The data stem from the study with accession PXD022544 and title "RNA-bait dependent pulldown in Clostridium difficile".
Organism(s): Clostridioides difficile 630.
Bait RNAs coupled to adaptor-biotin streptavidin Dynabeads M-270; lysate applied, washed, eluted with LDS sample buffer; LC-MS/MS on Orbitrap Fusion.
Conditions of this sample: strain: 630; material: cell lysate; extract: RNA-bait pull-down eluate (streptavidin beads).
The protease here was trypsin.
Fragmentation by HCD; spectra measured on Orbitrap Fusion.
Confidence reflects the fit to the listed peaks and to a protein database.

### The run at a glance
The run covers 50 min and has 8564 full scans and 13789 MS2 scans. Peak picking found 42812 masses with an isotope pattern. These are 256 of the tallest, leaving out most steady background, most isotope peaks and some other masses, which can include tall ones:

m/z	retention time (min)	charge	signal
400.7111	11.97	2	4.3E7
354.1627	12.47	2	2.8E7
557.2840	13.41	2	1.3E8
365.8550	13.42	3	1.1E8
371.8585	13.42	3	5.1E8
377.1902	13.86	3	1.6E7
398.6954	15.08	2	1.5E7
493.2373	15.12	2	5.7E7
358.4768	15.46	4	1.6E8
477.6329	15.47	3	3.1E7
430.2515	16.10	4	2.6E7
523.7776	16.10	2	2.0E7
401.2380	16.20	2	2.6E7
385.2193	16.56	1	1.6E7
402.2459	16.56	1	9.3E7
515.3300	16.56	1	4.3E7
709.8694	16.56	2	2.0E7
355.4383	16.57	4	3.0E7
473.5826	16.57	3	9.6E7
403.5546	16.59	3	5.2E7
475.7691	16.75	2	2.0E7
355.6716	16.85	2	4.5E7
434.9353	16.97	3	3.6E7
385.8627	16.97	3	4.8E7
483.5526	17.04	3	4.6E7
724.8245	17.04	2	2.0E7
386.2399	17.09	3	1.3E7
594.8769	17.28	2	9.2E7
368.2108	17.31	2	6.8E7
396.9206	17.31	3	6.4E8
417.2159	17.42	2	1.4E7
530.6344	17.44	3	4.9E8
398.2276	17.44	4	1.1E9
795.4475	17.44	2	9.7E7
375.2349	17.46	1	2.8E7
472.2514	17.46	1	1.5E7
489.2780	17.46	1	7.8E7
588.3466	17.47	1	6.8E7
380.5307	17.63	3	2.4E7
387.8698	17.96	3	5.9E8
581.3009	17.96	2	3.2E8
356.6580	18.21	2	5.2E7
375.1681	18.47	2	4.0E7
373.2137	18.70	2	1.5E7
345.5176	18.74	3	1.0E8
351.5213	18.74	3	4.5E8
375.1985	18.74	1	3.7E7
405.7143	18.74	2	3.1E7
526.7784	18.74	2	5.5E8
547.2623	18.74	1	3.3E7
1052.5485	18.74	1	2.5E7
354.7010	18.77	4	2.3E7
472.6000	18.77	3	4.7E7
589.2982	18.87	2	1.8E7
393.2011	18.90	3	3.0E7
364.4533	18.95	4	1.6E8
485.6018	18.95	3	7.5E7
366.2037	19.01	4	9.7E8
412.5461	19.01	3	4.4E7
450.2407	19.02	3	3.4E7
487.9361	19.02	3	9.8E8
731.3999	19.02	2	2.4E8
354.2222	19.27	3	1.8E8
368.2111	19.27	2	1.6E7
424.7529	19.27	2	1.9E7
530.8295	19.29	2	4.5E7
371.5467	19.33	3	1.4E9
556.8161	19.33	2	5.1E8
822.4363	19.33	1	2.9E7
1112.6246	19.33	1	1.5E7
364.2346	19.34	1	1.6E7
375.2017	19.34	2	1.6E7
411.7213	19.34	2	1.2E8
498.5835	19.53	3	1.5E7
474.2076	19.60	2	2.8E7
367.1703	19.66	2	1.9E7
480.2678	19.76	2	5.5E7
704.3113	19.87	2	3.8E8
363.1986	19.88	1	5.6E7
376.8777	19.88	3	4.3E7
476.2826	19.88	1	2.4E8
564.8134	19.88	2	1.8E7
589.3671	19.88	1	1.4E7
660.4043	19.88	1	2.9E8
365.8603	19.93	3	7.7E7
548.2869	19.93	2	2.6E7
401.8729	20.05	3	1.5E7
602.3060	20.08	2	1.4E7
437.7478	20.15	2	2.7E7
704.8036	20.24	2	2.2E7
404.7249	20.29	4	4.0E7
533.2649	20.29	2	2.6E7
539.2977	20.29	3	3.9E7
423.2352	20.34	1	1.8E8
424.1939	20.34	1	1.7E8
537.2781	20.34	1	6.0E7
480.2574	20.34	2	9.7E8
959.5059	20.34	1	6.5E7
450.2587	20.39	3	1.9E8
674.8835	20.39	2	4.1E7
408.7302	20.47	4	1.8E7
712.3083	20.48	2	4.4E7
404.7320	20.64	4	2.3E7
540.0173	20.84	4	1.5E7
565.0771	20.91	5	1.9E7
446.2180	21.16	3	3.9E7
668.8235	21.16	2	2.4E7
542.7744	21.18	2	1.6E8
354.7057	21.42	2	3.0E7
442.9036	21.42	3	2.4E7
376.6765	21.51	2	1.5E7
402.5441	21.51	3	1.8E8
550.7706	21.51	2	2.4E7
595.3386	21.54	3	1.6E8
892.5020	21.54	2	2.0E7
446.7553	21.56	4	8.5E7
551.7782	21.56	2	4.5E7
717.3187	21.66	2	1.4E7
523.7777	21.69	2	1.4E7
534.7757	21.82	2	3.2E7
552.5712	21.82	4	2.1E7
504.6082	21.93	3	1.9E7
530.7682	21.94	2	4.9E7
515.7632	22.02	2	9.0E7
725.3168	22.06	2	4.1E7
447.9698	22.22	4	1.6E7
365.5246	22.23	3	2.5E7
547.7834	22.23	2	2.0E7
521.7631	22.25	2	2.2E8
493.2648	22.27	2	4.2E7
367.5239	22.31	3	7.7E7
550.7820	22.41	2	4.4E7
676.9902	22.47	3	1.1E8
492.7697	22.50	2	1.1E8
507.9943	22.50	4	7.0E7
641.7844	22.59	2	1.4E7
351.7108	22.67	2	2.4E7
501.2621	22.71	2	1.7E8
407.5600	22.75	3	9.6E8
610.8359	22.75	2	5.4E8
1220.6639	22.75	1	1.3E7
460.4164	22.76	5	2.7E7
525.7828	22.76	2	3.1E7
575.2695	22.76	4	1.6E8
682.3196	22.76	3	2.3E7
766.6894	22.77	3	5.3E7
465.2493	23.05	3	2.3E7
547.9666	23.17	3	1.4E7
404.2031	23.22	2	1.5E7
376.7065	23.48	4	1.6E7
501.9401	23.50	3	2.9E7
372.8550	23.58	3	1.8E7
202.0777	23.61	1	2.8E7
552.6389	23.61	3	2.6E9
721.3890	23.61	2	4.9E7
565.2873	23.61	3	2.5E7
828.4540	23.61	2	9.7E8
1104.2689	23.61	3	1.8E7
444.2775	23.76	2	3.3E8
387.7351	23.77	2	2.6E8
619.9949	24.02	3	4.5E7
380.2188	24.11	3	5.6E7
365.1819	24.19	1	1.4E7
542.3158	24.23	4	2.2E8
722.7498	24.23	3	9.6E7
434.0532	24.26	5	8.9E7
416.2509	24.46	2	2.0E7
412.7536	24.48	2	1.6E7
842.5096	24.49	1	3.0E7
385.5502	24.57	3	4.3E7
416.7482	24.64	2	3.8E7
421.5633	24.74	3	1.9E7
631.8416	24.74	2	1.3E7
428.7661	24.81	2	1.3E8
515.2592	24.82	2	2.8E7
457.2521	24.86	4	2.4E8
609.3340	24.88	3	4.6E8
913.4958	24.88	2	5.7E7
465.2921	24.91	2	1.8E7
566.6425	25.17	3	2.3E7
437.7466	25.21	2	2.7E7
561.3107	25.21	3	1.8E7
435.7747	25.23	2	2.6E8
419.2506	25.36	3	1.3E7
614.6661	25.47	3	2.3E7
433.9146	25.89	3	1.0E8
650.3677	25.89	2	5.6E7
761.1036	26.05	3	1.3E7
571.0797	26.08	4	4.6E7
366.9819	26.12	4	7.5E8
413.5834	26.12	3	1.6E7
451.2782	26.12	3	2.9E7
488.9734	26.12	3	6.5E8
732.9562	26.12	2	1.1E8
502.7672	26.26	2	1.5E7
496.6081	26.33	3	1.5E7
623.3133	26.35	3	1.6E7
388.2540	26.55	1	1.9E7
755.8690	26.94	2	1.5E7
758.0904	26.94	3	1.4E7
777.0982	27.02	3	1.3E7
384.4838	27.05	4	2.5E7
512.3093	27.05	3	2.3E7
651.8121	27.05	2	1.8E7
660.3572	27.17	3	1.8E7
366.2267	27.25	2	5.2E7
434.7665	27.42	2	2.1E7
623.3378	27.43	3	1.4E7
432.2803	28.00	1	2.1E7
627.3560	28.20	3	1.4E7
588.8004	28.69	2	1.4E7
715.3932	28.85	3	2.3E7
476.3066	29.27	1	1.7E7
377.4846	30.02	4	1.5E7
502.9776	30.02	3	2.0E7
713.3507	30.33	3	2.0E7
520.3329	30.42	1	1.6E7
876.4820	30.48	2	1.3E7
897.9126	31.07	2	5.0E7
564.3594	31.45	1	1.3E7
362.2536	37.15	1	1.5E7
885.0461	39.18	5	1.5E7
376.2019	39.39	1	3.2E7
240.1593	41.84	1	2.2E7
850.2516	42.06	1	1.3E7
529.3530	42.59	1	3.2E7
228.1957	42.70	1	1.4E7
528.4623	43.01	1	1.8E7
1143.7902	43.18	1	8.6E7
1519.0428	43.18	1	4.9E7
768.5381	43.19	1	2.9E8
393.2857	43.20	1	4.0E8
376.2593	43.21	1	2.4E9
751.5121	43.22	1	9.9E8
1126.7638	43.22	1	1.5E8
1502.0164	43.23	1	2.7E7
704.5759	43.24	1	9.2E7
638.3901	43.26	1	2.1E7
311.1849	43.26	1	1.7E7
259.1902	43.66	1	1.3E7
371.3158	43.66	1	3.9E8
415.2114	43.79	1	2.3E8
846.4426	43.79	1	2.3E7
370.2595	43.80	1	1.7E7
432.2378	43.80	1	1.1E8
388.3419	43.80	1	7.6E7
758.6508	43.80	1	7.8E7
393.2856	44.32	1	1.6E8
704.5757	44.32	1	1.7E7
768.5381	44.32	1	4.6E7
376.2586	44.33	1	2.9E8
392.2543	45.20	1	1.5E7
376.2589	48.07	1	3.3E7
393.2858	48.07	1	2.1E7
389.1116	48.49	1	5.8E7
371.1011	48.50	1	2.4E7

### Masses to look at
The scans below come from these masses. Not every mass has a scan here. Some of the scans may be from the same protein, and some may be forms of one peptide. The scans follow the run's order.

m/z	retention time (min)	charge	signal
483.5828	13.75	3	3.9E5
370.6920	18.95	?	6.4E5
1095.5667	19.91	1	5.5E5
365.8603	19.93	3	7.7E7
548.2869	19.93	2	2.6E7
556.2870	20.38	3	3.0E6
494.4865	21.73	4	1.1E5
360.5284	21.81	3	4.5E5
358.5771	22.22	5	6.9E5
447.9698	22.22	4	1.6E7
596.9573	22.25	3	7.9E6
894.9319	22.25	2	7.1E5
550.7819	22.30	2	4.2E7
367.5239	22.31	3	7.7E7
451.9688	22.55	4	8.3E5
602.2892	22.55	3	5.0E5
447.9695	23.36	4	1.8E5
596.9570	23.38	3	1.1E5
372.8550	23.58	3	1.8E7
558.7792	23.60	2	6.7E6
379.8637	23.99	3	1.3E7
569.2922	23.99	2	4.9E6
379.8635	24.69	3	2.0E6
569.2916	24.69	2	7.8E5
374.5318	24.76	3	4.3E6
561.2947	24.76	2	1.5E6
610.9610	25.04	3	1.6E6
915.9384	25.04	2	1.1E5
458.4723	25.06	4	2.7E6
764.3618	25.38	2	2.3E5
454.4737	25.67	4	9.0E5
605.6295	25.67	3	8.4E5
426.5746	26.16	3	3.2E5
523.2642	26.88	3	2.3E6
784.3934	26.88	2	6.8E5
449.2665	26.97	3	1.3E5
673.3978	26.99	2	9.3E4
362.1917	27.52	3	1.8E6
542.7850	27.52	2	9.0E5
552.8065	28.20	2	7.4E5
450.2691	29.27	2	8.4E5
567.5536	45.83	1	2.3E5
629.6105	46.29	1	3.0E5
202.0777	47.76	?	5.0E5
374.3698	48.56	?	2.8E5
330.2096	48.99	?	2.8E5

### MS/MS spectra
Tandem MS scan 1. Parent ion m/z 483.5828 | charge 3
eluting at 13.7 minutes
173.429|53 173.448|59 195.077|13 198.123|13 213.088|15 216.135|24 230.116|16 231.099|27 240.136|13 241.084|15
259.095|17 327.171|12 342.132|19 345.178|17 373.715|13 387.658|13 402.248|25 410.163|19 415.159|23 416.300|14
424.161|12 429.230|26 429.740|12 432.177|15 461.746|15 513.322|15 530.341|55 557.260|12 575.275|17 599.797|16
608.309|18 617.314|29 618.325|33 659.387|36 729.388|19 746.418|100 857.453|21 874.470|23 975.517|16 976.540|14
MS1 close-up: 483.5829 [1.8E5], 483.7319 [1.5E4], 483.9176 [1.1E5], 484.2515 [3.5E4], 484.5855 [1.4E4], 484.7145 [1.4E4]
Proposed sequence: SKEETQSENLRK
Estimated confidence: 99%
Assignments: 746.418 y(6) | 530.341 y(4) | 659.387 y(5) | 617.314 y(10)²⁺ | 231.099 int ET | 429.230 y(7)-NH3²⁺ | 216.135 b(2) | 874.470 y(7) | 857.453 y(7)-NH3 | 729.388 y(6)-NH3 | 608.309 y(10)-H2O²⁺ | 575.275 b(5) | 259.095 int EE | 345.178 b(3) | 230.116 int TQ | 975.517 y(8) | 241.084 int EE-H2O | 513.322 y(4)-NH3 | 213.088 int ET-H2O | 416.300 y(3) | 373.715 y(6)²⁺ | 198.123 b(2)-H2O | 327.171 b(3)-H2O | 557.260 b(5)-H2O

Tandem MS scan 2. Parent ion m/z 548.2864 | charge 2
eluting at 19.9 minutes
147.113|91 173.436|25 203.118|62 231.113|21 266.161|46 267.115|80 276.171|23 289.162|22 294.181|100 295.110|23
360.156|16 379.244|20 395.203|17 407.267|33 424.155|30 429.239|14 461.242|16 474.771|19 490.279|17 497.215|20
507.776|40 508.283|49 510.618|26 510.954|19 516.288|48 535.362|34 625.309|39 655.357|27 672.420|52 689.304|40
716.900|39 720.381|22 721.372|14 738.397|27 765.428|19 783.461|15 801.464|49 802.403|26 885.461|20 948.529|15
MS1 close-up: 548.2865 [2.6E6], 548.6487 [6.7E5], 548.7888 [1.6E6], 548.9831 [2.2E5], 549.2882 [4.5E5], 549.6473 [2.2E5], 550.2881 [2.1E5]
Proposed sequence: M[+15.9949]FEHKIFK
Estimated confidence: 99%
Assignments: 294.181 y(2) | 147.113 y(1) | 267.115 a(2) | 672.420 y(5) | 801.464 y(6) | 516.288 precursor-CH4SO²⁺ | 266.161 int HK | 689.304 b(5) | 625.309 b(5)-CH4SO | 535.362 y(4) | 407.267 y(3) | 424.155 b(3) | 738.397 b(6)-CH4SO | 802.403 b(6) | 276.171 y(2)-H2O | 295.110 b(2) | 231.113 b(2)-CH4SO | 497.215 b(4)-CH4SO | 379.244 int HKI | 885.461 b(7)-CH4SO | 474.771 y(7)²⁺ | 395.203 int EHK | 360.156 b(3)-CH4SO | 948.529 y(7) | 783.461 y(6)-H2O

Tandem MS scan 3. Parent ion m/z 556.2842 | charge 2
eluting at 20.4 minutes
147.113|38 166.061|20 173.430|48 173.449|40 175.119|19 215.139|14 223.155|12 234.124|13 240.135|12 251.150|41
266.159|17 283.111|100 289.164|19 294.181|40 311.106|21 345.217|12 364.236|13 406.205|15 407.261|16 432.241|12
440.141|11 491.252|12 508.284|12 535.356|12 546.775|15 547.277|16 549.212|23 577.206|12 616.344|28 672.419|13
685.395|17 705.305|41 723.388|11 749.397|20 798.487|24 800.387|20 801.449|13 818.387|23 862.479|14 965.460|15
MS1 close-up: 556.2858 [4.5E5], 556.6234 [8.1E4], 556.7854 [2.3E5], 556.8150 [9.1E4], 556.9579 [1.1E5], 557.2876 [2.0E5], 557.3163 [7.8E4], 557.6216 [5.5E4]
Compared with scan 2, the neutral mass is about 16.00 Da heavier. Recurring here: scan 2's y(1), y(2), y(3), y(4), y(5) and y(6). Moved by the same mass: scan 2's b(2) to 311.106, b(3) to 440.141, b(5) to 705.305, b(6) to 818.387.
Proposed sequence: M[+31.9898]FEHKIFK
Estimated confidence: 90%
Assignments: 283.111 a(2) | 705.305 b(5) | 294.181 y(2) | 147.113 y(1) | 549.212 a(4) | 818.387 b(6) | 311.106 b(2) | 800.387 b(6)-H2O | 266.159 int HK | 407.261 y(3) | 547.277 precursor-H2O²⁺ | 965.460 b(7) | 801.449 y(6) | 672.419 y(5) | 577.206 b(4) | 508.284 int EHKI | 535.356 y(4) | 440.141 b(3)

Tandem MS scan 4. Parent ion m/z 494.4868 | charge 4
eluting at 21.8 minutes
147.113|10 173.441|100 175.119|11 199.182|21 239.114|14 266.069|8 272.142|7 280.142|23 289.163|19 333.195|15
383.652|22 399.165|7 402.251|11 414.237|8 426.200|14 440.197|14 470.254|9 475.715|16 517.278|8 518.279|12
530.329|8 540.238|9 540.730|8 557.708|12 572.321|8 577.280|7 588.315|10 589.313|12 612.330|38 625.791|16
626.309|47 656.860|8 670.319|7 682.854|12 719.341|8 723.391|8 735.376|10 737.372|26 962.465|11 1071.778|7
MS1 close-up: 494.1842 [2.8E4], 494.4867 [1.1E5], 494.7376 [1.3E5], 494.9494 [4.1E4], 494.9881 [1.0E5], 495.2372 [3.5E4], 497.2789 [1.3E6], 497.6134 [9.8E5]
Proposed sequence: THEM[+15.9949]HNIAENGIAAHWK
Estimated confidence: 99%
Assignments: 612.330 y(5) | 280.142 int AAH | 383.652 b(6)²⁺ | 475.715 b(8)²⁺ | 333.195 y(2) | 440.197 b(7)²⁺ | 239.114 b(2) | 147.113 y(1) | 540.238 b(9)²⁺ | 470.254 y(3)

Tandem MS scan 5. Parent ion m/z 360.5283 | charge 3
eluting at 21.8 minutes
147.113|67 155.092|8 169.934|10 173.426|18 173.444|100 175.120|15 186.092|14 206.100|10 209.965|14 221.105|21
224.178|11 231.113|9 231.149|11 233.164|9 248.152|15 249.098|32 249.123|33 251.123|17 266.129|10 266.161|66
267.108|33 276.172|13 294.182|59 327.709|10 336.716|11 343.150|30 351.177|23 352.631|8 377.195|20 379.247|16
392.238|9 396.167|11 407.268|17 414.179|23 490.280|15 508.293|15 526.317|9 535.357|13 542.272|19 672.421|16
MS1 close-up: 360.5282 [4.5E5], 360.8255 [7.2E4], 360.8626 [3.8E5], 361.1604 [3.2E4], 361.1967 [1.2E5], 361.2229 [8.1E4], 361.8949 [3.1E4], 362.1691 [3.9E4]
Compared with scan 2, this peptide measures about 16.00 Da lighter. The peaks in common include scan 2's y(1), y(2), y(3), y(4) and y(5).
Proposed sequence: MFEHKIFK
Estimated confidence: 99%
Assignments: 147.113 y(1) | 294.182 y(2) | 414.179 int FEH | 542.272 int FEHK | 251.123 a(2) | 407.268 y(3) | 379.247 int HKI | 672.421 y(5) | 535.357 y(4) | 276.172 y(2)-H2O | 396.167 int FEH-H2O | 336.716 y(5)²⁺ | 526.317 int HKIF

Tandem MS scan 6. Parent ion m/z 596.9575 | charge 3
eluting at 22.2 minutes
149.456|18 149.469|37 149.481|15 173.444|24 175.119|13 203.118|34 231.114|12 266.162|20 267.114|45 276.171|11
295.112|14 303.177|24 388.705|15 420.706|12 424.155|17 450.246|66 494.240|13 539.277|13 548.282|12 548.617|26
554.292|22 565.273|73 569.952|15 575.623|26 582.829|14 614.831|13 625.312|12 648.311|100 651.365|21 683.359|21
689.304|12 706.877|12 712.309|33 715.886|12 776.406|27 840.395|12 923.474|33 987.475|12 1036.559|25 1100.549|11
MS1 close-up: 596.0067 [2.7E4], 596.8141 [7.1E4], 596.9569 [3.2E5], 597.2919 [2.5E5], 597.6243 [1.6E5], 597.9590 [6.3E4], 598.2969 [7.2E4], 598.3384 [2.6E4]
Compared with scan 2, the neutral mass is about 693.29 Da heavier. Shared peaks include that scan's b(2), b(3) and b(5). Moved by the same mass: scan 2's y(1) to 840.395 (y(7) here), y(2) to 987.475 (y(8) here), y(3) to 1100.549 (y(9) here).
Proposed sequence: M[+15.9949]FEHKIFKM[+15.9949]DFAGR
Estimated confidence: 99%
Assignments: 648.311 y(6)-CH4SO | 565.273 y(5) | 450.246 y(4) | 267.114 a(2) | 712.309 y(6) | 923.474 y(8)-CH4SO | 776.406 y(7)-CH4SO | 575.623 precursor-CH4SO³⁺ | 1036.559 y(9)-CH4SO | 303.177 y(3) | 683.359 y(11)²⁺ | 266.162 int HK | 424.155 b(3) | 388.705 y(7)-CH4SO²⁺ | 582.829 y(10)-CH4SO²⁺ | 295.112 b(2) | 539.277 b(8)²⁺ | 494.240 y(8)²⁺ | 614.831 y(10)²⁺ | 175.119 y(1) | 420.706 y(7)²⁺ | 625.312 b(5)-CH4SO | 840.395 y(7) | 689.304 b(5) | 987.475 y(8) | 231.114 b(2)-CH4SO | 1100.549 y(9) | 276.171 int FK

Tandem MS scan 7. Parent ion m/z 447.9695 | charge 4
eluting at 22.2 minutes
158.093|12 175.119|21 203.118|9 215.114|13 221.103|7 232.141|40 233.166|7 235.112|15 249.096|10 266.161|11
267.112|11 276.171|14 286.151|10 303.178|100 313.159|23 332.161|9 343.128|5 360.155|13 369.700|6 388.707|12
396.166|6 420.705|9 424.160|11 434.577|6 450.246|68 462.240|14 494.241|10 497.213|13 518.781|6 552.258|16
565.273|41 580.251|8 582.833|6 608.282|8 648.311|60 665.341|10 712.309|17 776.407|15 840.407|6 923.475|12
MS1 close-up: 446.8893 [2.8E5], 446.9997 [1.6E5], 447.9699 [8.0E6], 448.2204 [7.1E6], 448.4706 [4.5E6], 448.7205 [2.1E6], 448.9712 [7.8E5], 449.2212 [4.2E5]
The same neutral mass as scan 6, at another charge and at about the same time. Shared peaks include scan 6's y(1), y(3), y(4), y(5), y(6), y(7), y(7)²⁺ and y(8)²⁺.
Proposed sequence: M[+15.9949]FEHKIFKM[+15.9949]DFAGR
Estimated confidence: 99%
Assignments: 303.178 y(3) | 450.246 y(4) | 648.311 y(6)-CH4SO | 565.273 y(5) | 232.141 y(2) | 175.119 y(1) | 712.309 y(6) | 776.407 y(7)-CH4SO | 276.171 int FK | 462.240 y(8)-CH4SO²⁺ | 497.213 b(4)-CH4SO | 360.155 b(3)-CH4SO | 215.114 y(2)-NH3 | 388.707 y(7)-CH4SO²⁺ | 158.093 y(1)-NH3 | 923.475 y(8)-CH4SO | 266.161 int HK | 494.241 y(8)²⁺ | 286.151 y(3)-NH3 | 420.705 y(7)²⁺ | 840.407 y(7)

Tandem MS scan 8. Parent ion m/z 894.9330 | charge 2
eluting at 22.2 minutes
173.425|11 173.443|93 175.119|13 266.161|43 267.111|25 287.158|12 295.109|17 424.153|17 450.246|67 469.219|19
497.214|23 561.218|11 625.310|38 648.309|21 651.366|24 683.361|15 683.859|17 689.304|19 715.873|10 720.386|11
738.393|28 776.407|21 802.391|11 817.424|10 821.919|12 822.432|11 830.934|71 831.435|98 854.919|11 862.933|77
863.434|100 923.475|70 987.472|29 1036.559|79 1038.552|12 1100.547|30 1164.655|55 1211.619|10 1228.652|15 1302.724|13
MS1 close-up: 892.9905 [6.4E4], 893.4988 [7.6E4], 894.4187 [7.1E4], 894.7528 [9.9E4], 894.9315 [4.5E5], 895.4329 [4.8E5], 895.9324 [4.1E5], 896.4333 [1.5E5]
The same neutral mass as scan 6, at another charge and at about the same time. Recurring here: that scan's b(2), b(3), b(5), y(1), y(4), y(8), y(9) and y(11)²⁺.
Proposed sequence: M[+15.9949]FEHKIFKM[+15.9949]DFAGR
Estimated confidence: 99%
Assignments: 863.434 precursor-CH4SO²⁺ isotope | 1036.559 y(9)-CH4SO | 862.933 precursor-CH4SO²⁺ | 923.475 y(8)-CH4SO | 450.246 y(4) | 1164.655 y(10)-CH4SO | 625.310 b(5)-CH4SO | 1100.547 y(9) | 987.472 y(8) | 738.393 b(6)-CH4SO | 497.214 b(4)-CH4SO | 648.309 y(6)-CH4SO | 776.407 y(7)-CH4SO | 689.304 b(5) | 424.153 b(3) | 683.859 y(11)²⁺ isotope | 295.109 b(2) | 683.361 y(11)²⁺ | 1228.652 y(10) | 175.119 y(1) | 561.218 b(4) | 802.391 b(6) | 1211.619 y(10)-NH3

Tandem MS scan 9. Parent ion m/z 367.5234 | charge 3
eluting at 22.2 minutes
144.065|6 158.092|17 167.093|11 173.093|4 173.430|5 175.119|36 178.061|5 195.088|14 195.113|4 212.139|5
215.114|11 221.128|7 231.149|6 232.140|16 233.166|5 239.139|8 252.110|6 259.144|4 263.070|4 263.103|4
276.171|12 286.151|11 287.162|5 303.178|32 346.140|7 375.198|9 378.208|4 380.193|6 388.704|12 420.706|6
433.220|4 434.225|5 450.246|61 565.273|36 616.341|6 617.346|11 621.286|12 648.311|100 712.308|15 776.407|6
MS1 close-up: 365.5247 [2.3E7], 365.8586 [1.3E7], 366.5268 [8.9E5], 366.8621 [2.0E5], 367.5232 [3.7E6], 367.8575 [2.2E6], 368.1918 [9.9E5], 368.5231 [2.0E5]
Relative to scan 7, the neutral mass is about 688.30 Da lighter. The peaks in common include that scan's y(1), y(2), y(3), y(4), y(5), y(6) and y(7)²⁺.
Proposed sequence: IFKM[+15.9949]DFAGR
Estimated confidence: 99%
Assignments: 648.311 y(6)-CH4SO | 450.246 y(4) | 175.119 y(1) | 565.273 y(5) | 303.178 y(3) | 158.092 y(1)-NH3 | 232.140 y(2) | 712.308 y(6) | 388.704 y(7)-CH4SO²⁺ | 276.171 int FK | 286.151 y(3)-NH3 | 215.114 y(2)-NH3 | 420.706 y(7)²⁺ | 776.407 y(7)-CH4SO | 233.166 a(2) | 433.220 y(4)-NH3 | 263.103 int DF | 263.070 int M[+15.9949]D

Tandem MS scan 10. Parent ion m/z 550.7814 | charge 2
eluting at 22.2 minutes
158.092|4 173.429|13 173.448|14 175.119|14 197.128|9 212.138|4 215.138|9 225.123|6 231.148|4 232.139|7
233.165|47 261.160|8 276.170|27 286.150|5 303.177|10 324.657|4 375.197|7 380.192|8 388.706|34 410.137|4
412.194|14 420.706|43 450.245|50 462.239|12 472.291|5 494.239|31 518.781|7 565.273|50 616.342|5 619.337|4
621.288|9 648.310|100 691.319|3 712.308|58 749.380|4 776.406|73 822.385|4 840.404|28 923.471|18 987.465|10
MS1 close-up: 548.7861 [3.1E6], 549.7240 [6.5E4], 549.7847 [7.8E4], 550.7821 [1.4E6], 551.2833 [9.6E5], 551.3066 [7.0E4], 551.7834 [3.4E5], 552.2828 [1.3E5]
The same neutral mass as scan 9, in a different charge state and at about the same time. The peaks in common include scan 9's y(1), y(2), y(3), y(4), y(5), y(6) and y(7)²⁺.
Proposed sequence: IFKM[+15.9949]DFAGR
Estimated confidence: 99%
Assignments: 648.310 y(6)-CH4SO | 776.406 y(7)-CH4SO | 712.308 y(6) | 565.273 y(5) | 450.245 y(4) | 233.165 a(2) | 420.706 y(7)²⁺ | 388.706 y(7)-CH4SO²⁺ | 494.239 y(8)²⁺ | 840.404 y(7) | 276.170 int FK | 923.471 y(8)-CH4SO | 175.119 y(1) | 412.194 y(7)-NH3²⁺ | 462.239 y(8)-CH4SO²⁺ | 303.177 y(3) | 987.465 y(8) | 261.160 b(2) | 518.781 precursor-CH4SO²⁺ | 232.139 y(2) | 472.291 b(4)-CH4SO | 286.150 y(3)-NH3 | 158.092 y(1)-NH3 | 822.385 y(7)-H2O | 410.137 int M[+15.9949]DF

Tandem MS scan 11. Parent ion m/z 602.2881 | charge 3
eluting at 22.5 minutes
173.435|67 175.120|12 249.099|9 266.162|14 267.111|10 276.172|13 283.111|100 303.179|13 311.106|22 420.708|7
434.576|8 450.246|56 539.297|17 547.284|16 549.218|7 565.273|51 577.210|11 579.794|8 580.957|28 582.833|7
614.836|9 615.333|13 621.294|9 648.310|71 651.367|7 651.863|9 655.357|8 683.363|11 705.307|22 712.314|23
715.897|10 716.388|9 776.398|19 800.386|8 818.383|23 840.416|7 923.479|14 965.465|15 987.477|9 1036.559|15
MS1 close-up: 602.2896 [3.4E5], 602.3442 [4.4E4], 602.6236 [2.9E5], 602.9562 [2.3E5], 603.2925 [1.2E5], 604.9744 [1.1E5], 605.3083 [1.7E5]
Compared with scan 8, the neutral mass is about 15.99 Da heavier. The peaks in common include scan 8's y(1), y(4), y(8) and y(11)²⁺. Moved by the same mass: that scan's b(2) to 311.106, b(4) to 577.210, b(5) to 705.307, b(6) to 818.383.
Proposed sequence: M[+31.9898]FEHKIFKM[+15.9949]DFAGR
Estimated confidence: 90%
Assignments: 283.111 a(2) | 648.310 y(6)-CH4SO | 450.246 y(4) | 565.273 y(5) | 580.957 precursor-CH4SO³⁺ | 818.383 b(6) | 712.314 y(6) | 311.106 b(2) | 705.307 b(5) | 547.284 b(8)²⁺ | 1036.559 y(9)-CH4SO | 965.465 b(7) | 266.162 int HK | 923.479 y(8)-CH4SO | 276.172 int FK | 615.333 y(10)²⁺ isotope | 303.179 y(3) | 175.120 y(1) | 683.363 y(11)²⁺ | 577.210 b(4) | 267.111 int EH | 987.477 y(8) | 249.099 int EH-H2O | 614.836 y(10)²⁺ | 800.386 b(6)-H2O | 840.416 y(7) | 582.833 y(10)-CH4SO²⁺ | 549.218 a(4) | 651.367 y(11)-CH4SO²⁺ | 420.708 y(7)²⁺

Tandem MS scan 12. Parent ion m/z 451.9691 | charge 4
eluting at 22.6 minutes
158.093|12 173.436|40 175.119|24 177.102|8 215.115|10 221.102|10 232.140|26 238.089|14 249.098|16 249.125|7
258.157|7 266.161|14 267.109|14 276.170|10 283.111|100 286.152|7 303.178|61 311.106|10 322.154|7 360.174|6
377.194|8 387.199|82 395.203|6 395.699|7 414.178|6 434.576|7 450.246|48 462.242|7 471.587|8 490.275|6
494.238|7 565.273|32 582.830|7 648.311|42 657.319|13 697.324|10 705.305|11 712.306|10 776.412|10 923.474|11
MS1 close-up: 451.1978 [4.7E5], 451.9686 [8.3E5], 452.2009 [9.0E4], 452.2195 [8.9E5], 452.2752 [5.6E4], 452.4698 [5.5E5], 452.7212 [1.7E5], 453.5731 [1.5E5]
Same neutral mass as scan 11, at another charge and at about the same time. Recurring here: scan 11's b(2), b(5), y(1), y(3), y(4), y(5) and y(6).
Proposed sequence: M[+31.9898]FEHKIFKM[+15.9949]DFAGR
Estimated confidence: 85%
Other possibilities: something unlisted - 15%
Assignments: 283.111 a(2) | 303.178 y(3) | 450.246 y(4) | 648.311 y(6)-CH4SO | 565.273 y(5) | 232.140 y(2) | 175.119 y(1) | 249.098 int EH-H2O | 267.109 int EH | 266.161 int HK | 158.093 y(1)-NH3 | 923.474 y(8)-CH4SO | 705.305 b(5) | 311.106 b(2) | 712.306 y(6) | 276.170 int FK | 215.115 y(2)-NH3 | 377.194 int EHK-H2O | 462.242 y(8)-CH4SO²⁺ | 494.238 y(8)²⁺ | 286.152 y(3)-NH3 | 395.203 int EHK | 414.178 int FEH

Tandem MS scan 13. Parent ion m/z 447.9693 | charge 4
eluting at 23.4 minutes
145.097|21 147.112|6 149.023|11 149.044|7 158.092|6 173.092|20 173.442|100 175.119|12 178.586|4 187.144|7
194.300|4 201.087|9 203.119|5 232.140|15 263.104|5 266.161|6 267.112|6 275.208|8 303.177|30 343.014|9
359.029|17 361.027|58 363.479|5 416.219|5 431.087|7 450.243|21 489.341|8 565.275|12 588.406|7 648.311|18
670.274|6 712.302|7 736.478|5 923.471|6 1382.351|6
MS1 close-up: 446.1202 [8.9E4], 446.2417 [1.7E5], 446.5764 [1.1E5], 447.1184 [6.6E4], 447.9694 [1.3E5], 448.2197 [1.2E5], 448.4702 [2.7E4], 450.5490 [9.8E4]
Same precursor as scan 7. Shared peaks include that scan's y(1), y(2), y(3), y(4), y(5) and y(6).
Proposed sequence: M[+15.9949]FEHKIFKM[+15.9949]DFAGR
Estimated confidence: 90%
Assignments: 303.177 y(3) | 450.243 y(4) | 648.311 y(6)-CH4SO | 232.140 y(2) | 175.119 y(1) | 565.275 y(5) | 712.302 y(6) | 267.112 a(2) | 923.471 y(8)-CH4SO | 158.092 y(1)-NH3

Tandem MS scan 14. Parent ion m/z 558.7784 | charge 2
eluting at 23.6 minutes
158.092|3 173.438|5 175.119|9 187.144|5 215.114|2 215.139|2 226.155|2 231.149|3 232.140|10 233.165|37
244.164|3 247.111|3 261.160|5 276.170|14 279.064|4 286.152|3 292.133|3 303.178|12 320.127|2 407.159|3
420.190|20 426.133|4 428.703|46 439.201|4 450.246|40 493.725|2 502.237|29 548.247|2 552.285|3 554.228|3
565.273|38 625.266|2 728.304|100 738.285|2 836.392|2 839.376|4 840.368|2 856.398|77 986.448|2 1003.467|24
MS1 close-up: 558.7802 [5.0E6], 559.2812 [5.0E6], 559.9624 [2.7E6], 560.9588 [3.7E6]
Relative to scan 9, this peptide measures about 15.99 Da heavier. The peaks in common include scan 9's y(1), y(2), y(3), y(4) and y(5). Shifted by that mass, divided by the ion's charge: scan 9's y(6) to 728.304, y(7)²⁺ to 428.703.
Proposed sequence: IFKM[+31.9898]DFAGR
Estimated confidence: 90%
Assignments: 728.304 y(6) | 856.398 y(7) | 428.703 y(7)²⁺ | 450.246 y(4) | 565.273 y(5) | 233.165 a(2) | 502.237 y(8)²⁺ | 1003.467 y(8) | 420.190 y(7)-NH3²⁺ | 276.170 int FK | 303.178 y(3) | 232.140 y(2) | 175.119 y(1) | 261.160 b(2) | 426.133 int M[+31.9898]DF | 839.376 y(7)-NH3 | 439.201 int FKM[+31.9898] | 279.064 int M[+31.9898]D | 552.285 b(4) | 554.228 int FKM[+31.9898]D | 292.133 int KM[+31.9898] | 407.159 int KM[+31.9898]D | 158.092 y(1)-NH3 | 286.152 y(3)-NH3 | 215.114 y(2)-NH3 | 493.725 y(8)-NH3²⁺ | 986.448 y(8)-NH3 | 548.247 y(5)-NH3

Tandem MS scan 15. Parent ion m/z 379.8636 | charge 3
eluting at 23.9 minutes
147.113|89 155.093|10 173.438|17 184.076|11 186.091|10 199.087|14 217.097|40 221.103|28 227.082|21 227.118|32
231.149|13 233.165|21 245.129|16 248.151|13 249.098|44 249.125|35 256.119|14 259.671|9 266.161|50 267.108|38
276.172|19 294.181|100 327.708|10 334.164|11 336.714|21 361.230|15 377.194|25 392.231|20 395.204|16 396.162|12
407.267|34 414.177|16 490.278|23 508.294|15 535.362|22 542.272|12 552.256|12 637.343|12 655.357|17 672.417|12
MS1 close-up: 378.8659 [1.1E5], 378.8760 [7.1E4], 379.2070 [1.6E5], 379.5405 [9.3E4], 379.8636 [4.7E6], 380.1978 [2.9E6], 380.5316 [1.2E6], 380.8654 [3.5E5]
Compared with scan 2, this peptide measures about 42.01 Da heavier. The peaks in common include scan 2's y(1), y(2), y(3), y(4) and y(5).
Proposed sequence: [+42.0106]-M[+15.9949]FEHKIFK
Estimated confidence: 99%
Assignments: 294.181 y(2) | 147.113 y(1) | 407.267 y(3) | 377.194 int EHK-H2O | 535.362 y(4) | 336.714 y(5)²⁺ | 392.231 y(6)-H2O²⁺ | 276.172 y(2)-H2O | 414.177 int FEH | 395.204 int EHK | 542.272 int FEHK | 672.417 y(5) | 259.671 y(4)-NH3²⁺

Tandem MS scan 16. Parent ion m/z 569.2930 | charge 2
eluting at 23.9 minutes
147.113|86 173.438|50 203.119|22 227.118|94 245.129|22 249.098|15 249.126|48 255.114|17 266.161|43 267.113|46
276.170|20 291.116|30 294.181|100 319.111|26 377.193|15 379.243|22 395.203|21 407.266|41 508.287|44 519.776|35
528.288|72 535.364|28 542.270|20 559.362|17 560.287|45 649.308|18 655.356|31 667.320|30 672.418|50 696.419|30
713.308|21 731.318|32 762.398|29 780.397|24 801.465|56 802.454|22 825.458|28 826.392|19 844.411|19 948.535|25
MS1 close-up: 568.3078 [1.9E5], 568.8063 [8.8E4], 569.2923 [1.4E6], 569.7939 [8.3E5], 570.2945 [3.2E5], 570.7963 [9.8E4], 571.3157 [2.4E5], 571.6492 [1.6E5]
The same neutral mass as scan 15, in a different charge state and at about the same time. The peaks in common include that scan's y(1), y(2), y(3), y(4) and y(5).
Proposed sequence: [+42.0106]-M[+15.9949]FEHKIFK
Estimated confidence: 99%
Assignments: 294.181 y(2) | 147.113 y(1) | 801.465 y(6) | 672.418 y(5) | 560.287 precursor-H2O²⁺ | 508.287 int EHKI | 407.266 y(3) | 731.318 b(5) | 667.320 b(5)-CH4SO | 535.364 y(4) | 319.111 b(2)-H2O | 948.535 y(7) | 379.243 int HKI | 713.308 b(5)-H2O | 395.203 int EHK | 276.170 y(2)-H2O | 542.270 int FEHK | 826.392 b(6)-H2O | 844.411 b(6) | 377.193 int EHK-H2O

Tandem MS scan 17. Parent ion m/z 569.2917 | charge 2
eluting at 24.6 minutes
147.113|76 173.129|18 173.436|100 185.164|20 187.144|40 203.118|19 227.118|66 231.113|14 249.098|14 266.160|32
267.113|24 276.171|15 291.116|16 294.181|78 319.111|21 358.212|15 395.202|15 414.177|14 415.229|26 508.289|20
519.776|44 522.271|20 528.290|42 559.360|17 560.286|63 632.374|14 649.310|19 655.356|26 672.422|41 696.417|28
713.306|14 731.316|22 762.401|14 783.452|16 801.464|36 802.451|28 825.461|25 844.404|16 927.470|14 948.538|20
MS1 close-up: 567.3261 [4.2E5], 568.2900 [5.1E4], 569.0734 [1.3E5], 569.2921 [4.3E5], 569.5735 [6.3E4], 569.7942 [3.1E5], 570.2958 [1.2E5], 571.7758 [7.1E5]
The same neutral mass as scan 15, at another charge. The peaks in common include that scan's y(1), y(2) and y(5).
Proposed sequence: [+42.0106]-M[+15.9949]FEHKIFK
Estimated confidence: 99%
Assignments: 294.181 y(2) | 147.113 y(1) | 560.286 precursor-H2O²⁺ | 672.422 y(5) | 801.464 y(6) | 731.316 b(5) | 319.111 b(2)-H2O | 508.289 int EHKI | 948.538 y(7) | 844.404 b(6) | 783.452 y(6)-H2O | 276.171 y(2)-H2O | 395.202 int EHK | 414.177 int FEH | 713.306 b(5)-H2O | 927.470 b(7)-CH4SO

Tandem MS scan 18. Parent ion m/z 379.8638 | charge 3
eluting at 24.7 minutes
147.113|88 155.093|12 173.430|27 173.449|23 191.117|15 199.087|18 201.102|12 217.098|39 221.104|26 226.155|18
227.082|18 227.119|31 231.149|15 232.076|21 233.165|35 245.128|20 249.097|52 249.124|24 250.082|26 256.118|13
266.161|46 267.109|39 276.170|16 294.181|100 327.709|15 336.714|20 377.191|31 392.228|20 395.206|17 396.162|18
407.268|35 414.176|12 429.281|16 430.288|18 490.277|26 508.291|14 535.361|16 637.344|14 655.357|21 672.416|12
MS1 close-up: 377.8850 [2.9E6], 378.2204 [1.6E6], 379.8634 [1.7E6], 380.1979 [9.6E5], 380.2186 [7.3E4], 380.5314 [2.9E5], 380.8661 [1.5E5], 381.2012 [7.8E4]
Same precursor as scan 15. Shared peaks include that scan's y(1), y(2), y(3), y(4), y(5) and y(5)²⁺.
Proposed sequence: [+42.0106]-M[+15.9949]FEHKIFK
Estimated confidence: 99%
Assignments: 294.181 y(2) | 147.113 y(1) | 407.268 y(3) | 377.191 int EHK-H2O | 336.714 y(5)²⁺ | 392.228 y(6)-H2O²⁺ | 395.206 int EHK | 276.170 y(2)-H2O | 535.361 y(4) | 508.291 int EHKI | 414.176 int FEH | 672.416 y(5)

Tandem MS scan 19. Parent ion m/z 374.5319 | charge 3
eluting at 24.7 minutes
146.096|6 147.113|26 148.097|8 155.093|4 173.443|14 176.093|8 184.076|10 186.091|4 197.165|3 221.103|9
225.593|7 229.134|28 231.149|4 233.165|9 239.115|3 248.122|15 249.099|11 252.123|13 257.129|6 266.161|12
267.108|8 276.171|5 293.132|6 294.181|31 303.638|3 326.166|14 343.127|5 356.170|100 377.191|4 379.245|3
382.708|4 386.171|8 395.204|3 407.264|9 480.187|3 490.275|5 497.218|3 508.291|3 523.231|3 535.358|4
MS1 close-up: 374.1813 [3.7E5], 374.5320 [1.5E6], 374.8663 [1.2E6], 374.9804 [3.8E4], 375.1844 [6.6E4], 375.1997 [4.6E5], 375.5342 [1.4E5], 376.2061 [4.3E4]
Against scan 15, this peptide measures about 16.00 Da lighter. Recurring here: scan 15's y(1), y(2), y(3) and y(4).
Proposed sequence: [+42.0106]-MFEHKIFK
Estimated confidence: 99%
Assignments: 294.181 y(2) | 147.113 y(1) | 407.264 y(3) | 293.132 a(2) | 276.171 y(2)-H2O | 535.358 y(4)

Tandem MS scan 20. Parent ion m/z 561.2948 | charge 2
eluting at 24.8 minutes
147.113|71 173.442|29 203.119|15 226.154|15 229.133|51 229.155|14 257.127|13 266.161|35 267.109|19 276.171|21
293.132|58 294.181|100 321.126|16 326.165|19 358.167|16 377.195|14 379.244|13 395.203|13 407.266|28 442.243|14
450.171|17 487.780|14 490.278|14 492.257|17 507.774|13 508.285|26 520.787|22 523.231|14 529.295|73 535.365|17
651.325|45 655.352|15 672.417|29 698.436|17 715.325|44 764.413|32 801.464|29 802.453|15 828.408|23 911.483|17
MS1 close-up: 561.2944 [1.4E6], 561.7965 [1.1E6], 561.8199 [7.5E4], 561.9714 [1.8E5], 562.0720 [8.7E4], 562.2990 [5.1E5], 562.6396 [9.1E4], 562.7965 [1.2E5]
The same neutral mass as scan 19, in a different charge state and at about the same time. Shared peaks include scan 19's y(1), y(2), y(3) and y(4).
Proposed sequence: [+42.0106]-MFEHKIFK
Estimated confidence: 99%
Assignments: 294.181 y(2) | 147.113 y(1) | 293.132 a(2) | 715.325 b(5) | 266.161 int HK | 672.417 y(5) | 801.464 y(6) | 407.266 y(3) | 828.408 b(6) | 276.171 y(2)-H2O | 267.109 int EH | 450.171 b(3) | 535.365 y(4) | 321.126 b(2) | 358.167 b(5)²⁺ | 377.195 int EHK-H2O | 379.244 int HKI | 395.203 int EHK

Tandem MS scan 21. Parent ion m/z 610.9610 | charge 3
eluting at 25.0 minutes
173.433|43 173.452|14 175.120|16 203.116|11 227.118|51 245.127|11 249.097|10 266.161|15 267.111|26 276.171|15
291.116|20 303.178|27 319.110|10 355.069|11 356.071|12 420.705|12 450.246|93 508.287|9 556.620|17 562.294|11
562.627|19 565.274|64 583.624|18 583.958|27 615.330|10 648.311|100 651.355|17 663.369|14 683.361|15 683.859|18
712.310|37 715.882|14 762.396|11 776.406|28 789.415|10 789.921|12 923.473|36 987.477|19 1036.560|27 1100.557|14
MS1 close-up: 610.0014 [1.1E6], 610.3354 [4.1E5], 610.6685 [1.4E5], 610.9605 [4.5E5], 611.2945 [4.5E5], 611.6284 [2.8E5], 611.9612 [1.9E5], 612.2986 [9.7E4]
Relative to scan 8, this peptide measures about 42.01 Da heavier. Recurring here: that scan's y(1), y(4), y(8), y(9) and y(11)²⁺.
Proposed sequence: [+42.0106]-M[+15.9949]FEHKIFKM[+15.9949]DFAGR
Estimated confidence: 99%
Assignments: 648.311 y(6)-CH4SO | 450.246 y(4) | 565.274 y(5) | 712.310 y(6) | 923.473 y(8)-CH4SO | 776.406 y(7)-CH4SO | 1036.560 y(9)-CH4SO | 303.178 y(3) | 987.477 y(8) | 683.859 y(11)²⁺ isotope | 175.120 y(1) | 683.361 y(11)²⁺ | 1100.557 y(9) | 420.705 y(7)²⁺ | 319.110 b(2)-H2O | 508.287 int EHKI

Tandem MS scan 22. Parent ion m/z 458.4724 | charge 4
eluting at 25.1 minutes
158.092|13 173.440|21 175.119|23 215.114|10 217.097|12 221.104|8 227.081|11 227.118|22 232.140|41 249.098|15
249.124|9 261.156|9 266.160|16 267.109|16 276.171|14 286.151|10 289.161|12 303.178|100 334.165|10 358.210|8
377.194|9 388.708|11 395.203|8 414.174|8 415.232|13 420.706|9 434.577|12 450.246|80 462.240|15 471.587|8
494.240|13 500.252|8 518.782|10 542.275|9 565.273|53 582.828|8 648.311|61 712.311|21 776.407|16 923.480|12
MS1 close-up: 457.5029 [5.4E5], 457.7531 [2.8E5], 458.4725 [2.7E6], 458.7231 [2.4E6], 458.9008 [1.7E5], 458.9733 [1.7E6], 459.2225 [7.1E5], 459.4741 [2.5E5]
Same neutral mass as scan 21, at another charge and at about the same time. The peaks in common include scan 21's y(1), y(3), y(4), y(5), y(6) and y(7)²⁺.
Proposed sequence: [+42.0106]-M[+15.9949]FEHKIFKM[+15.9949]DFAGR
Estimated confidence: 98%
Assignments: 303.178 y(3) | 450.246 y(4) | 648.311 y(6)-CH4SO | 565.273 y(5) | 232.140 y(2) | 175.119 y(1) | 712.311 y(6) | 776.407 y(7)-CH4SO | 266.160 int HK | 267.109 int EH | 462.240 y(8)-CH4SO²⁺ | 249.098 int EH-H2O | 276.171 int FK | 494.240 y(8)²⁺ | 158.092 y(1)-NH3 | 923.480 y(8)-CH4SO | 388.708 y(7)-CH4SO²⁺ | 215.114 y(2)-NH3 | 286.151 y(3)-NH3 | 420.706 y(7)²⁺ | 377.194 int EHK-H2O | 542.275 int FEHK | 395.203 int EHK

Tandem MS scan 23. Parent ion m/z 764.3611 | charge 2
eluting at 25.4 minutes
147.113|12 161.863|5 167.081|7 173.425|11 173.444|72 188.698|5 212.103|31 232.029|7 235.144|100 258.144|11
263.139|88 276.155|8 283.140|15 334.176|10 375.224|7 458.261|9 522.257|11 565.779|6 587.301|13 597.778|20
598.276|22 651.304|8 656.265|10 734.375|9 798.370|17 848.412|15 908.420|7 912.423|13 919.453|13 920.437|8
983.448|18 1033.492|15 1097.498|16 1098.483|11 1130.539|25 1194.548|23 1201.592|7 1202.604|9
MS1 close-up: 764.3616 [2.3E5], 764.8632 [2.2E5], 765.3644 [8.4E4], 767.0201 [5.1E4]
Proposed sequence: VYAPNANFEM[+15.9949]VEK
Estimated confidence: 99%
Assignments: 235.144 a(2) | 263.139 b(2) | 212.103 int PN | 1194.548 y(10) | 598.276 y(10)²⁺ isotope | 597.778 y(10)²⁺ | 983.448 y(8) | 798.370 y(6) | 1097.498 y(9) | 848.412 y(7)-CH4SO | 283.140 int APN | 1033.492 y(9)-CH4SO | 912.423 y(7) | 919.453 y(8)-CH4SO | 587.301 y(5)-CH4SO | 147.113 y(1) | 522.257 y(4) | 258.144 y(2)-H2O | 334.176 b(3) | 1202.604 y(11)-CH4SO isotope | 458.261 y(4)-CH4SO | 734.375 y(6)-CH4SO | 276.155 y(2) | 651.304 y(5) | 1201.592 y(11)-CH4SO | 375.224 y(3) | 565.779 y(10)-CH4SO²⁺

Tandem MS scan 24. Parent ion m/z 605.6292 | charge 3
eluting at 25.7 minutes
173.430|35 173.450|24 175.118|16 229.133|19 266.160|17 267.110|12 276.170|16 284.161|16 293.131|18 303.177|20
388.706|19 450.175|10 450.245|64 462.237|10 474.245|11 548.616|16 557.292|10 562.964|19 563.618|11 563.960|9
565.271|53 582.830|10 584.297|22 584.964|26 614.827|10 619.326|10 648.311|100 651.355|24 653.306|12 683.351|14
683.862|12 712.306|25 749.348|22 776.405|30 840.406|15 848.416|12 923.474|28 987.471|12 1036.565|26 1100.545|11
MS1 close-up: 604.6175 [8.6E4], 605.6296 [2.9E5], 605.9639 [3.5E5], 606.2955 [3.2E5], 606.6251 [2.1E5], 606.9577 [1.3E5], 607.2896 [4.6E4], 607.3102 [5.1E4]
Compared with scan 22, this peptide measures about 15.99 Da lighter. Recurring here: scan 22's y(1), y(3), y(4), y(5) and y(6).
Proposed sequence: [+42.0106]-MFEHKIFKM[+15.9949]DFAGR
Estimated confidence: 99%
Assignments: 648.311 y(6)-CH4SO | 450.245 y(4) | 565.271 y(5) | 776.405 y(7)-CH4SO | 923.474 y(8)-CH4SO | 712.306 y(6) | 651.355 y(11)-CH4SO²⁺ | 584.297 precursor-CH4SO³⁺ | 303.177 y(3) | 293.131 a(2) | 175.118 y(1) | 840.406 y(7) | 683.351 y(11)²⁺ | 987.471 y(8) | 1100.545 y(9) | 582.830 y(10)-CH4SO²⁺ | 614.827 y(10)²⁺

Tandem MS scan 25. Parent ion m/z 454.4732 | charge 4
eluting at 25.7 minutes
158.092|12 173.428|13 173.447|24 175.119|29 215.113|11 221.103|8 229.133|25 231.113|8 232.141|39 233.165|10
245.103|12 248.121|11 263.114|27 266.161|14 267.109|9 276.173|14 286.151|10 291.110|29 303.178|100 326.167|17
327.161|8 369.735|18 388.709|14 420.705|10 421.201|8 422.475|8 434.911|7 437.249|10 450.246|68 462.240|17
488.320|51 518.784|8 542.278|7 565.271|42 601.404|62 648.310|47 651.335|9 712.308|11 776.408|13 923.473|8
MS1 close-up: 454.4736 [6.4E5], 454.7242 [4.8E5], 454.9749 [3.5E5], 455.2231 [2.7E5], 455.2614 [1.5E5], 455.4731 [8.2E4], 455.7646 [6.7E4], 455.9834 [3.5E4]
Same neutral mass as scan 24, in a different charge state and at about the same time. Recurring here: scan 24's y(1), y(3), y(4), y(5) and y(6).
Proposed sequence: [+42.0106]-MFEHKIFKM[+15.9949]DFAGR
Estimated confidence: 98%
Assignments: 303.178 y(3) | 450.246 y(4) | 648.310 y(6)-CH4SO | 565.271 y(5) | 232.141 y(2) | 175.119 y(1) | 388.709 y(7)-CH4SO²⁺ | 776.408 y(7)-CH4SO | 158.092 y(1)-NH3 | 215.113 y(2)-NH3 | 712.308 y(6) | 420.705 y(7)²⁺ | 286.151 y(3)-NH3 | 923.473 y(8)-CH4SO

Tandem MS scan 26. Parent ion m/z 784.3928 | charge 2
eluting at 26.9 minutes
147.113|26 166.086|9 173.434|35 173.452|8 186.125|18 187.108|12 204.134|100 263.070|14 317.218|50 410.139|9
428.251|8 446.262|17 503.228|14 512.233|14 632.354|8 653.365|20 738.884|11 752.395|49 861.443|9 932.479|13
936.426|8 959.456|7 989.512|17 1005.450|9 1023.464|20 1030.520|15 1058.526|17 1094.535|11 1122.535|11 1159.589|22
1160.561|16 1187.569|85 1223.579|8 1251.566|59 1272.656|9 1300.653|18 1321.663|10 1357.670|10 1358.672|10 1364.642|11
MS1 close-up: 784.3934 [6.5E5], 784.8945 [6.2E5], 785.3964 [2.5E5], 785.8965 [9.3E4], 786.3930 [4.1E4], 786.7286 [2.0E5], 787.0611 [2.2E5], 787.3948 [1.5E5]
Proposed sequence: M[+15.9949]DFAGRELSVEIGK
Estimated confidence: 99%
Assignments: 204.134 y(2) | 1187.569 b(11)-CH4SO | 1251.566 b(11) | 317.218 y(3) | 752.395 precursor-CH4SO²⁺ | 147.113 y(1) | 653.365 y(12)²⁺ | 1023.464 b(9) | 1300.653 b(12)-CH4SO | 186.125 y(2)-H2O | 446.262 y(4) | 1058.526 b(10)-CH4SO | 263.070 b(2) | 512.233 b(9)²⁺ | 503.228 b(9)-H2O²⁺ | 187.108 y(2)-NH3 | 1094.535 a(10) | 1122.535 b(10) | 1364.642 b(12) | 1358.672 b(13)-CH4SO isotope | 1357.670 b(13)-CH4SO | 410.139 b(3) | 1005.450 b(9)-H2O | 428.251 y(4)-H2O | 936.426 b(8) | 1223.579 a(11) | 959.456 b(9)-CH4SO

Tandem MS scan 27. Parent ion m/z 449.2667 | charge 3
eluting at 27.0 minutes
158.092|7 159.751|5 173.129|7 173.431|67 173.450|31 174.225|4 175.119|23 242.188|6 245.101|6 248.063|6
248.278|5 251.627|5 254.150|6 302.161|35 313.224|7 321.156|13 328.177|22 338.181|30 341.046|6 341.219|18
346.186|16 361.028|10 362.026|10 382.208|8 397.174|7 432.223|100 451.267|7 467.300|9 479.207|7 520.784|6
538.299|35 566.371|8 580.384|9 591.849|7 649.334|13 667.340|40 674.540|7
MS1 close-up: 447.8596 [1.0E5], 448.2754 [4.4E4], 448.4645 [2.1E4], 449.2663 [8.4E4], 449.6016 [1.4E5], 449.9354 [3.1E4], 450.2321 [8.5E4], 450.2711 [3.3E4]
Proposed sequence: LKAIPGVESIYR
Estimated confidence: 99%
Assignments: 667.340 y(5) | 538.299 y(4) | 338.181 y(2) | 175.119 y(1) | 321.156 y(2)-NH3 | 649.334 y(5)-H2O | 580.384 b(6) | 313.224 b(3) | 451.267 y(3) | 158.092 y(1)-NH3 | 254.150 int PGV | 242.188 b(2)

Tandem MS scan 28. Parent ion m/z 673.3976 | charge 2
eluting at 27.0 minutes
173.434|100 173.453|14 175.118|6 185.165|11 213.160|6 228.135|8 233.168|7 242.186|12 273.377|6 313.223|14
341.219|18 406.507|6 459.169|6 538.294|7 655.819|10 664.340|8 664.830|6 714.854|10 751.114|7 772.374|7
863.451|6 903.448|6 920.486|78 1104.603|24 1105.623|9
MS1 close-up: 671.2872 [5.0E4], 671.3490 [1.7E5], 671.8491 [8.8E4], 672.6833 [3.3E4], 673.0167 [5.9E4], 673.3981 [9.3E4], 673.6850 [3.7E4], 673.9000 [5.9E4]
Same neutral mass as scan 27, at another charge and at about the same time. Recurring here: that scan's b(2), b(3), y(1) and y(4).
Proposed sequence: LKAIPGVESIYR
Estimated confidence: 90%
Assignments: 920.486 y(8) | 1104.603 y(10) | 313.223 b(3) | 242.186 b(2) | 538.294 y(4) | 903.448 y(8)-NH3 | 175.118 y(1)

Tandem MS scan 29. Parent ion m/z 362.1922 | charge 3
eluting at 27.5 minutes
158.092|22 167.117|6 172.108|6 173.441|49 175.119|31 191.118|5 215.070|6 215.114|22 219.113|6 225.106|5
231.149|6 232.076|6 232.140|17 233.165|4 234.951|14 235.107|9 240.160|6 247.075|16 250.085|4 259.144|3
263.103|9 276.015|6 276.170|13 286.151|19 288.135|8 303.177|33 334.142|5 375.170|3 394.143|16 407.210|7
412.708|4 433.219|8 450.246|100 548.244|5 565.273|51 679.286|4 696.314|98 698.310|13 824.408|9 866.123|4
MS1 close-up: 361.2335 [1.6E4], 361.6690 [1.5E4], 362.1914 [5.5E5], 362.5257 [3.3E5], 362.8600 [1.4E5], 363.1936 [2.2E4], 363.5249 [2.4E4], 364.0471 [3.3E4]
Against scan 10, the neutral mass is about 15.99 Da lighter. Shared peaks include scan 10's y(1), y(2), y(3), y(4) and y(5). Shifted by that mass, divided by the ion's charge: scan 10's y(6) to 696.314, y(7) to 824.408, y(7)²⁺ to 412.708.
Proposed sequence: IFKMDFAGR
Estimated confidence: 99%
Assignments: 450.246 y(4) | 696.314 y(6) | 565.273 y(5) | 303.177 y(3) | 175.119 y(1) | 215.114 y(2)-NH3 | 158.092 y(1)-NH3 | 286.151 y(3)-NH3 | 232.140 y(2) | 394.143 int MDF | 247.075 int MD | 276.170 int FK | 235.107 int DF-CO | 263.103 int DF | 824.408 y(7) | 433.219 y(4)-NH3 | 407.210 int FKM | 219.113 int FA | 334.142 int DFA | 548.244 y(5)-NH3 | 191.118 int FA-CO | 412.708 y(7)²⁺ | 679.286 y(6)-NH3 | 233.165 a(2) | 375.170 int KMD

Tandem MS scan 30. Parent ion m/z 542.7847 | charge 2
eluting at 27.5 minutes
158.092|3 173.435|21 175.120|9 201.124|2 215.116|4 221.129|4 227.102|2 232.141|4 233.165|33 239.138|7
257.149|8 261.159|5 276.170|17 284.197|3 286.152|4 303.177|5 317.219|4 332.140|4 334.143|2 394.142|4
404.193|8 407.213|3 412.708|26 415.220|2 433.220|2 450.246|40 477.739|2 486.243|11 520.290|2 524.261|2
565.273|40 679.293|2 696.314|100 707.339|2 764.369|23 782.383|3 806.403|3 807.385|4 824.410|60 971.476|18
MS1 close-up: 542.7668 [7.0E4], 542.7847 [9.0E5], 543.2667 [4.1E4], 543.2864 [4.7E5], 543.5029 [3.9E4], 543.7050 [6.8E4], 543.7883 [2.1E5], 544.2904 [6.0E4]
The same neutral mass as scan 29, in a different charge state and at about the same time. Shared peaks include that scan's y(1), y(2), y(3), y(4), y(5), y(6), y(7) and y(7)²⁺.
Proposed sequence: IFKMDFAGR
Estimated confidence: 99%
Assignments: 696.314 y(6) | 824.410 y(7) | 565.273 y(5) | 450.246 y(4) | 233.165 a(2) | 412.708 y(7)²⁺ | 971.476 y(8) | 276.170 int FK | 486.243 y(8)²⁺ | 175.120 y(1) | 404.193 y(7)-NH3²⁺ | 303.177 y(3) | 261.159 b(2) | 807.385 y(7)-NH3 | 215.116 y(2)-NH3 | 394.142 int MDF | 232.141 y(2) | 286.152 y(3)-NH3 | 782.383 b(6) | 407.213 int FKM | 158.092 y(1)-NH3 | 806.403 y(7)-H2O | 334.143 int DFA | 433.220 y(4)-NH3 | 520.290 b(4) | 679.293 y(6)-NH3

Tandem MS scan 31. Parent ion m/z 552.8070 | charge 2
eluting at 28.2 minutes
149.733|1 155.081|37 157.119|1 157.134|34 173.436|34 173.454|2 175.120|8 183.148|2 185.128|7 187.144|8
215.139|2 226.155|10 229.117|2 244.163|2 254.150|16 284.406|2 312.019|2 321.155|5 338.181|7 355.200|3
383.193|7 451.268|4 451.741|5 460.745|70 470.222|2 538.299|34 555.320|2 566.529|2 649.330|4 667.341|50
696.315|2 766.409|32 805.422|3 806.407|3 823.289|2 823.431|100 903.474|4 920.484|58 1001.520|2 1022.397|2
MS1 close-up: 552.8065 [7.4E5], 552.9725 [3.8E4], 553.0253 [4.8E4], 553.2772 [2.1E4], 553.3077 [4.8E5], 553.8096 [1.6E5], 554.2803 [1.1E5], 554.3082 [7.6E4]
Compared with scan 27, this peptide measures about 241.18 Da lighter. Recurring here: scan 27's y(1), y(2), y(3), y(4) and y(5).
Proposed sequence: AIPGVESIYR
Estimated confidence: 99%
Assignments: 823.431 y(7) | 460.745 y(8)²⁺ | 920.484 y(8) | 667.341 y(5) | 155.081 int PG | 538.299 y(4) | 157.134 a(2) | 766.409 y(6) | 254.150 int PGV | 175.120 y(1) | 383.193 int PGVE | 338.181 y(2) | 185.128 b(2) | 321.155 y(2)-NH3 | 451.741 y(8)-H2O²⁺ | 451.268 y(3) | 649.330 y(5)-H2O | 805.422 y(7)-H2O | 806.407 y(7)-NH3 | 470.222 int PGVES | 229.117 int VE

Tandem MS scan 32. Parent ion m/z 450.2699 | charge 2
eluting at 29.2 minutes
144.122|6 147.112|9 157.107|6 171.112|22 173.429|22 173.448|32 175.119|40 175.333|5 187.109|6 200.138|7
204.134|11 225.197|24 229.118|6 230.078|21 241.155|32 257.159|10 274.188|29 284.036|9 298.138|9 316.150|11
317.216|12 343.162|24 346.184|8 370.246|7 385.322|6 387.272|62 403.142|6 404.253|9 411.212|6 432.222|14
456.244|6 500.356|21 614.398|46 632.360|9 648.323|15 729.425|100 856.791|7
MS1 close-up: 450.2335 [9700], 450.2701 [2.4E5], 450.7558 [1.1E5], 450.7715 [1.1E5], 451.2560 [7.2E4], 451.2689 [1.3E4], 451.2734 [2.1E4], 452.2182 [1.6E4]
Proposed sequence: GLDNILVR
Estimated confidence: 99%
Assignments: 729.425 y(6) | 387.272 y(3) | 614.398 y(5) | 175.119 y(1) | 274.188 y(2) | 343.162 int LDN | 171.112 b(2) | 500.356 y(4) | 230.078 int DN | 257.159 y(2)-NH3 | 370.246 y(3)-NH3 | 157.107 y(1)-H2O | 456.244 int LDNI | 229.118 int LD

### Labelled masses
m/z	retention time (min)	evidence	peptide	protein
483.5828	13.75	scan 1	SKEETQSENLRK	relA
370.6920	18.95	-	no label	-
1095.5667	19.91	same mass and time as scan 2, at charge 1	M[+15.9949]FEHKIFK	pnp
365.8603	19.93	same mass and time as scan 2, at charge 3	M[+15.9949]FEHKIFK	pnp
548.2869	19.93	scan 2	M[+15.9949]FEHKIFK	pnp
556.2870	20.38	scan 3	M[+31.9898]FEHKIFK	pnp
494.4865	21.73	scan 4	THEM[+15.9949]HNIAENGIAAHWK	relA
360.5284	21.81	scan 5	MFEHKIFK	pnp
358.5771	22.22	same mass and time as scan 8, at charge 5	M[+15.9949]FEHKIFKM[+15.9949]DFAGR	pnp
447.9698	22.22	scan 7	M[+15.9949]FEHKIFKM[+15.9949]DFAGR	pnp
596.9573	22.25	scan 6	M[+15.9949]FEHKIFKM[+15.9949]DFAGR	pnp
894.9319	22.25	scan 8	M[+15.9949]FEHKIFKM[+15.9949]DFAGR	pnp
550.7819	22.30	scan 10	IFKM[+15.9949]DFAGR	pnp
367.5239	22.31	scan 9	IFKM[+15.9949]DFAGR	pnp
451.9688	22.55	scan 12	M[+31.9898]FEHKIFKM[+15.9949]DFAGR	pnp
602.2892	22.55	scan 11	M[+31.9898]FEHKIFKM[+15.9949]DFAGR	pnp
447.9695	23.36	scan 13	M[+15.9949]FEHKIFKM[+15.9949]DFAGR	pnp
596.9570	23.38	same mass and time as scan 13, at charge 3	M[+15.9949]FEHKIFKM[+15.9949]DFAGR	pnp
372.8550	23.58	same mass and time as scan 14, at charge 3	IFKM[+31.9898]DFAGR	pnp
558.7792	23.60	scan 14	IFKM[+31.9898]DFAGR	pnp
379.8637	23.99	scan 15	[+42.0106]-M[+15.9949]FEHKIFK	pnp
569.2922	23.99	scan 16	[+42.0106]-M[+15.9949]FEHKIFK	pnp
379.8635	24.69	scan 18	[+42.0106]-M[+15.9949]FEHKIFK	pnp
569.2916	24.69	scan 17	[+42.0106]-M[+15.9949]FEHKIFK	pnp
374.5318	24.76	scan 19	[+42.0106]-MFEHKIFK	pnp
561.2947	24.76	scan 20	[+42.0106]-MFEHKIFK	pnp
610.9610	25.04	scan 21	[+42.0106]-M[+15.9949]FEHKIFKM[+15.9949]DFAGR	pnp
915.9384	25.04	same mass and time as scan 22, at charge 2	[+42.0106]-M[+15.9949]FEHKIFKM[+15.9949]DFAGR	pnp
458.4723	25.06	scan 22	[+42.0106]-M[+15.9949]FEHKIFKM[+15.9949]DFAGR	pnp
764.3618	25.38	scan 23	VYAPNANFEM[+15.9949]VEK	relA
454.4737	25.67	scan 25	[+42.0106]-MFEHKIFKM[+15.9949]DFAGR	pnp
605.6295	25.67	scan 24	[+42.0106]-MFEHKIFKM[+15.9949]DFAGR	pnp
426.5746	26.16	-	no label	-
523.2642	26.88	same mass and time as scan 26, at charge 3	M[+15.9949]DFAGRELSVEIGK	pnp
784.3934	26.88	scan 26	M[+15.9949]DFAGRELSVEIGK	pnp
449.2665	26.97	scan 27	LKAIPGVESIYR	relA
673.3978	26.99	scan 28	LKAIPGVESIYR	relA
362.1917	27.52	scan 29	IFKMDFAGR	pnp
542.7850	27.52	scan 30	IFKMDFAGR	pnp
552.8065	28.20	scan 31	AIPGVESIYR	relA
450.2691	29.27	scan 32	GLDNILVR	relA
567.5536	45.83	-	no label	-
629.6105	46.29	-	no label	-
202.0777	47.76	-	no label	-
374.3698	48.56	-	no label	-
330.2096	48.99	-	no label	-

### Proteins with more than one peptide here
- Scans 1, 4, 23, 27, 28, 31 and 32: 6 peptides of GTP diphosphokinase (relA, Q183H8). These scans cover residues 15-27, 112-123, 326-342, 594-601 and 721-732 of its 735 residues.
- Scans 2, 3, 5, 6, 7, 8, 9, 10, 11, 12, 13, 14, 15, 16, 17, 18, 19, 20, 21, 22, 24, 25, 26, 29 and 30: 4 peptides of Polyribonucleotide nucleotidyltransferase (pnp, Q18BI4). These scans cover residues 1-22 of its 703 residues.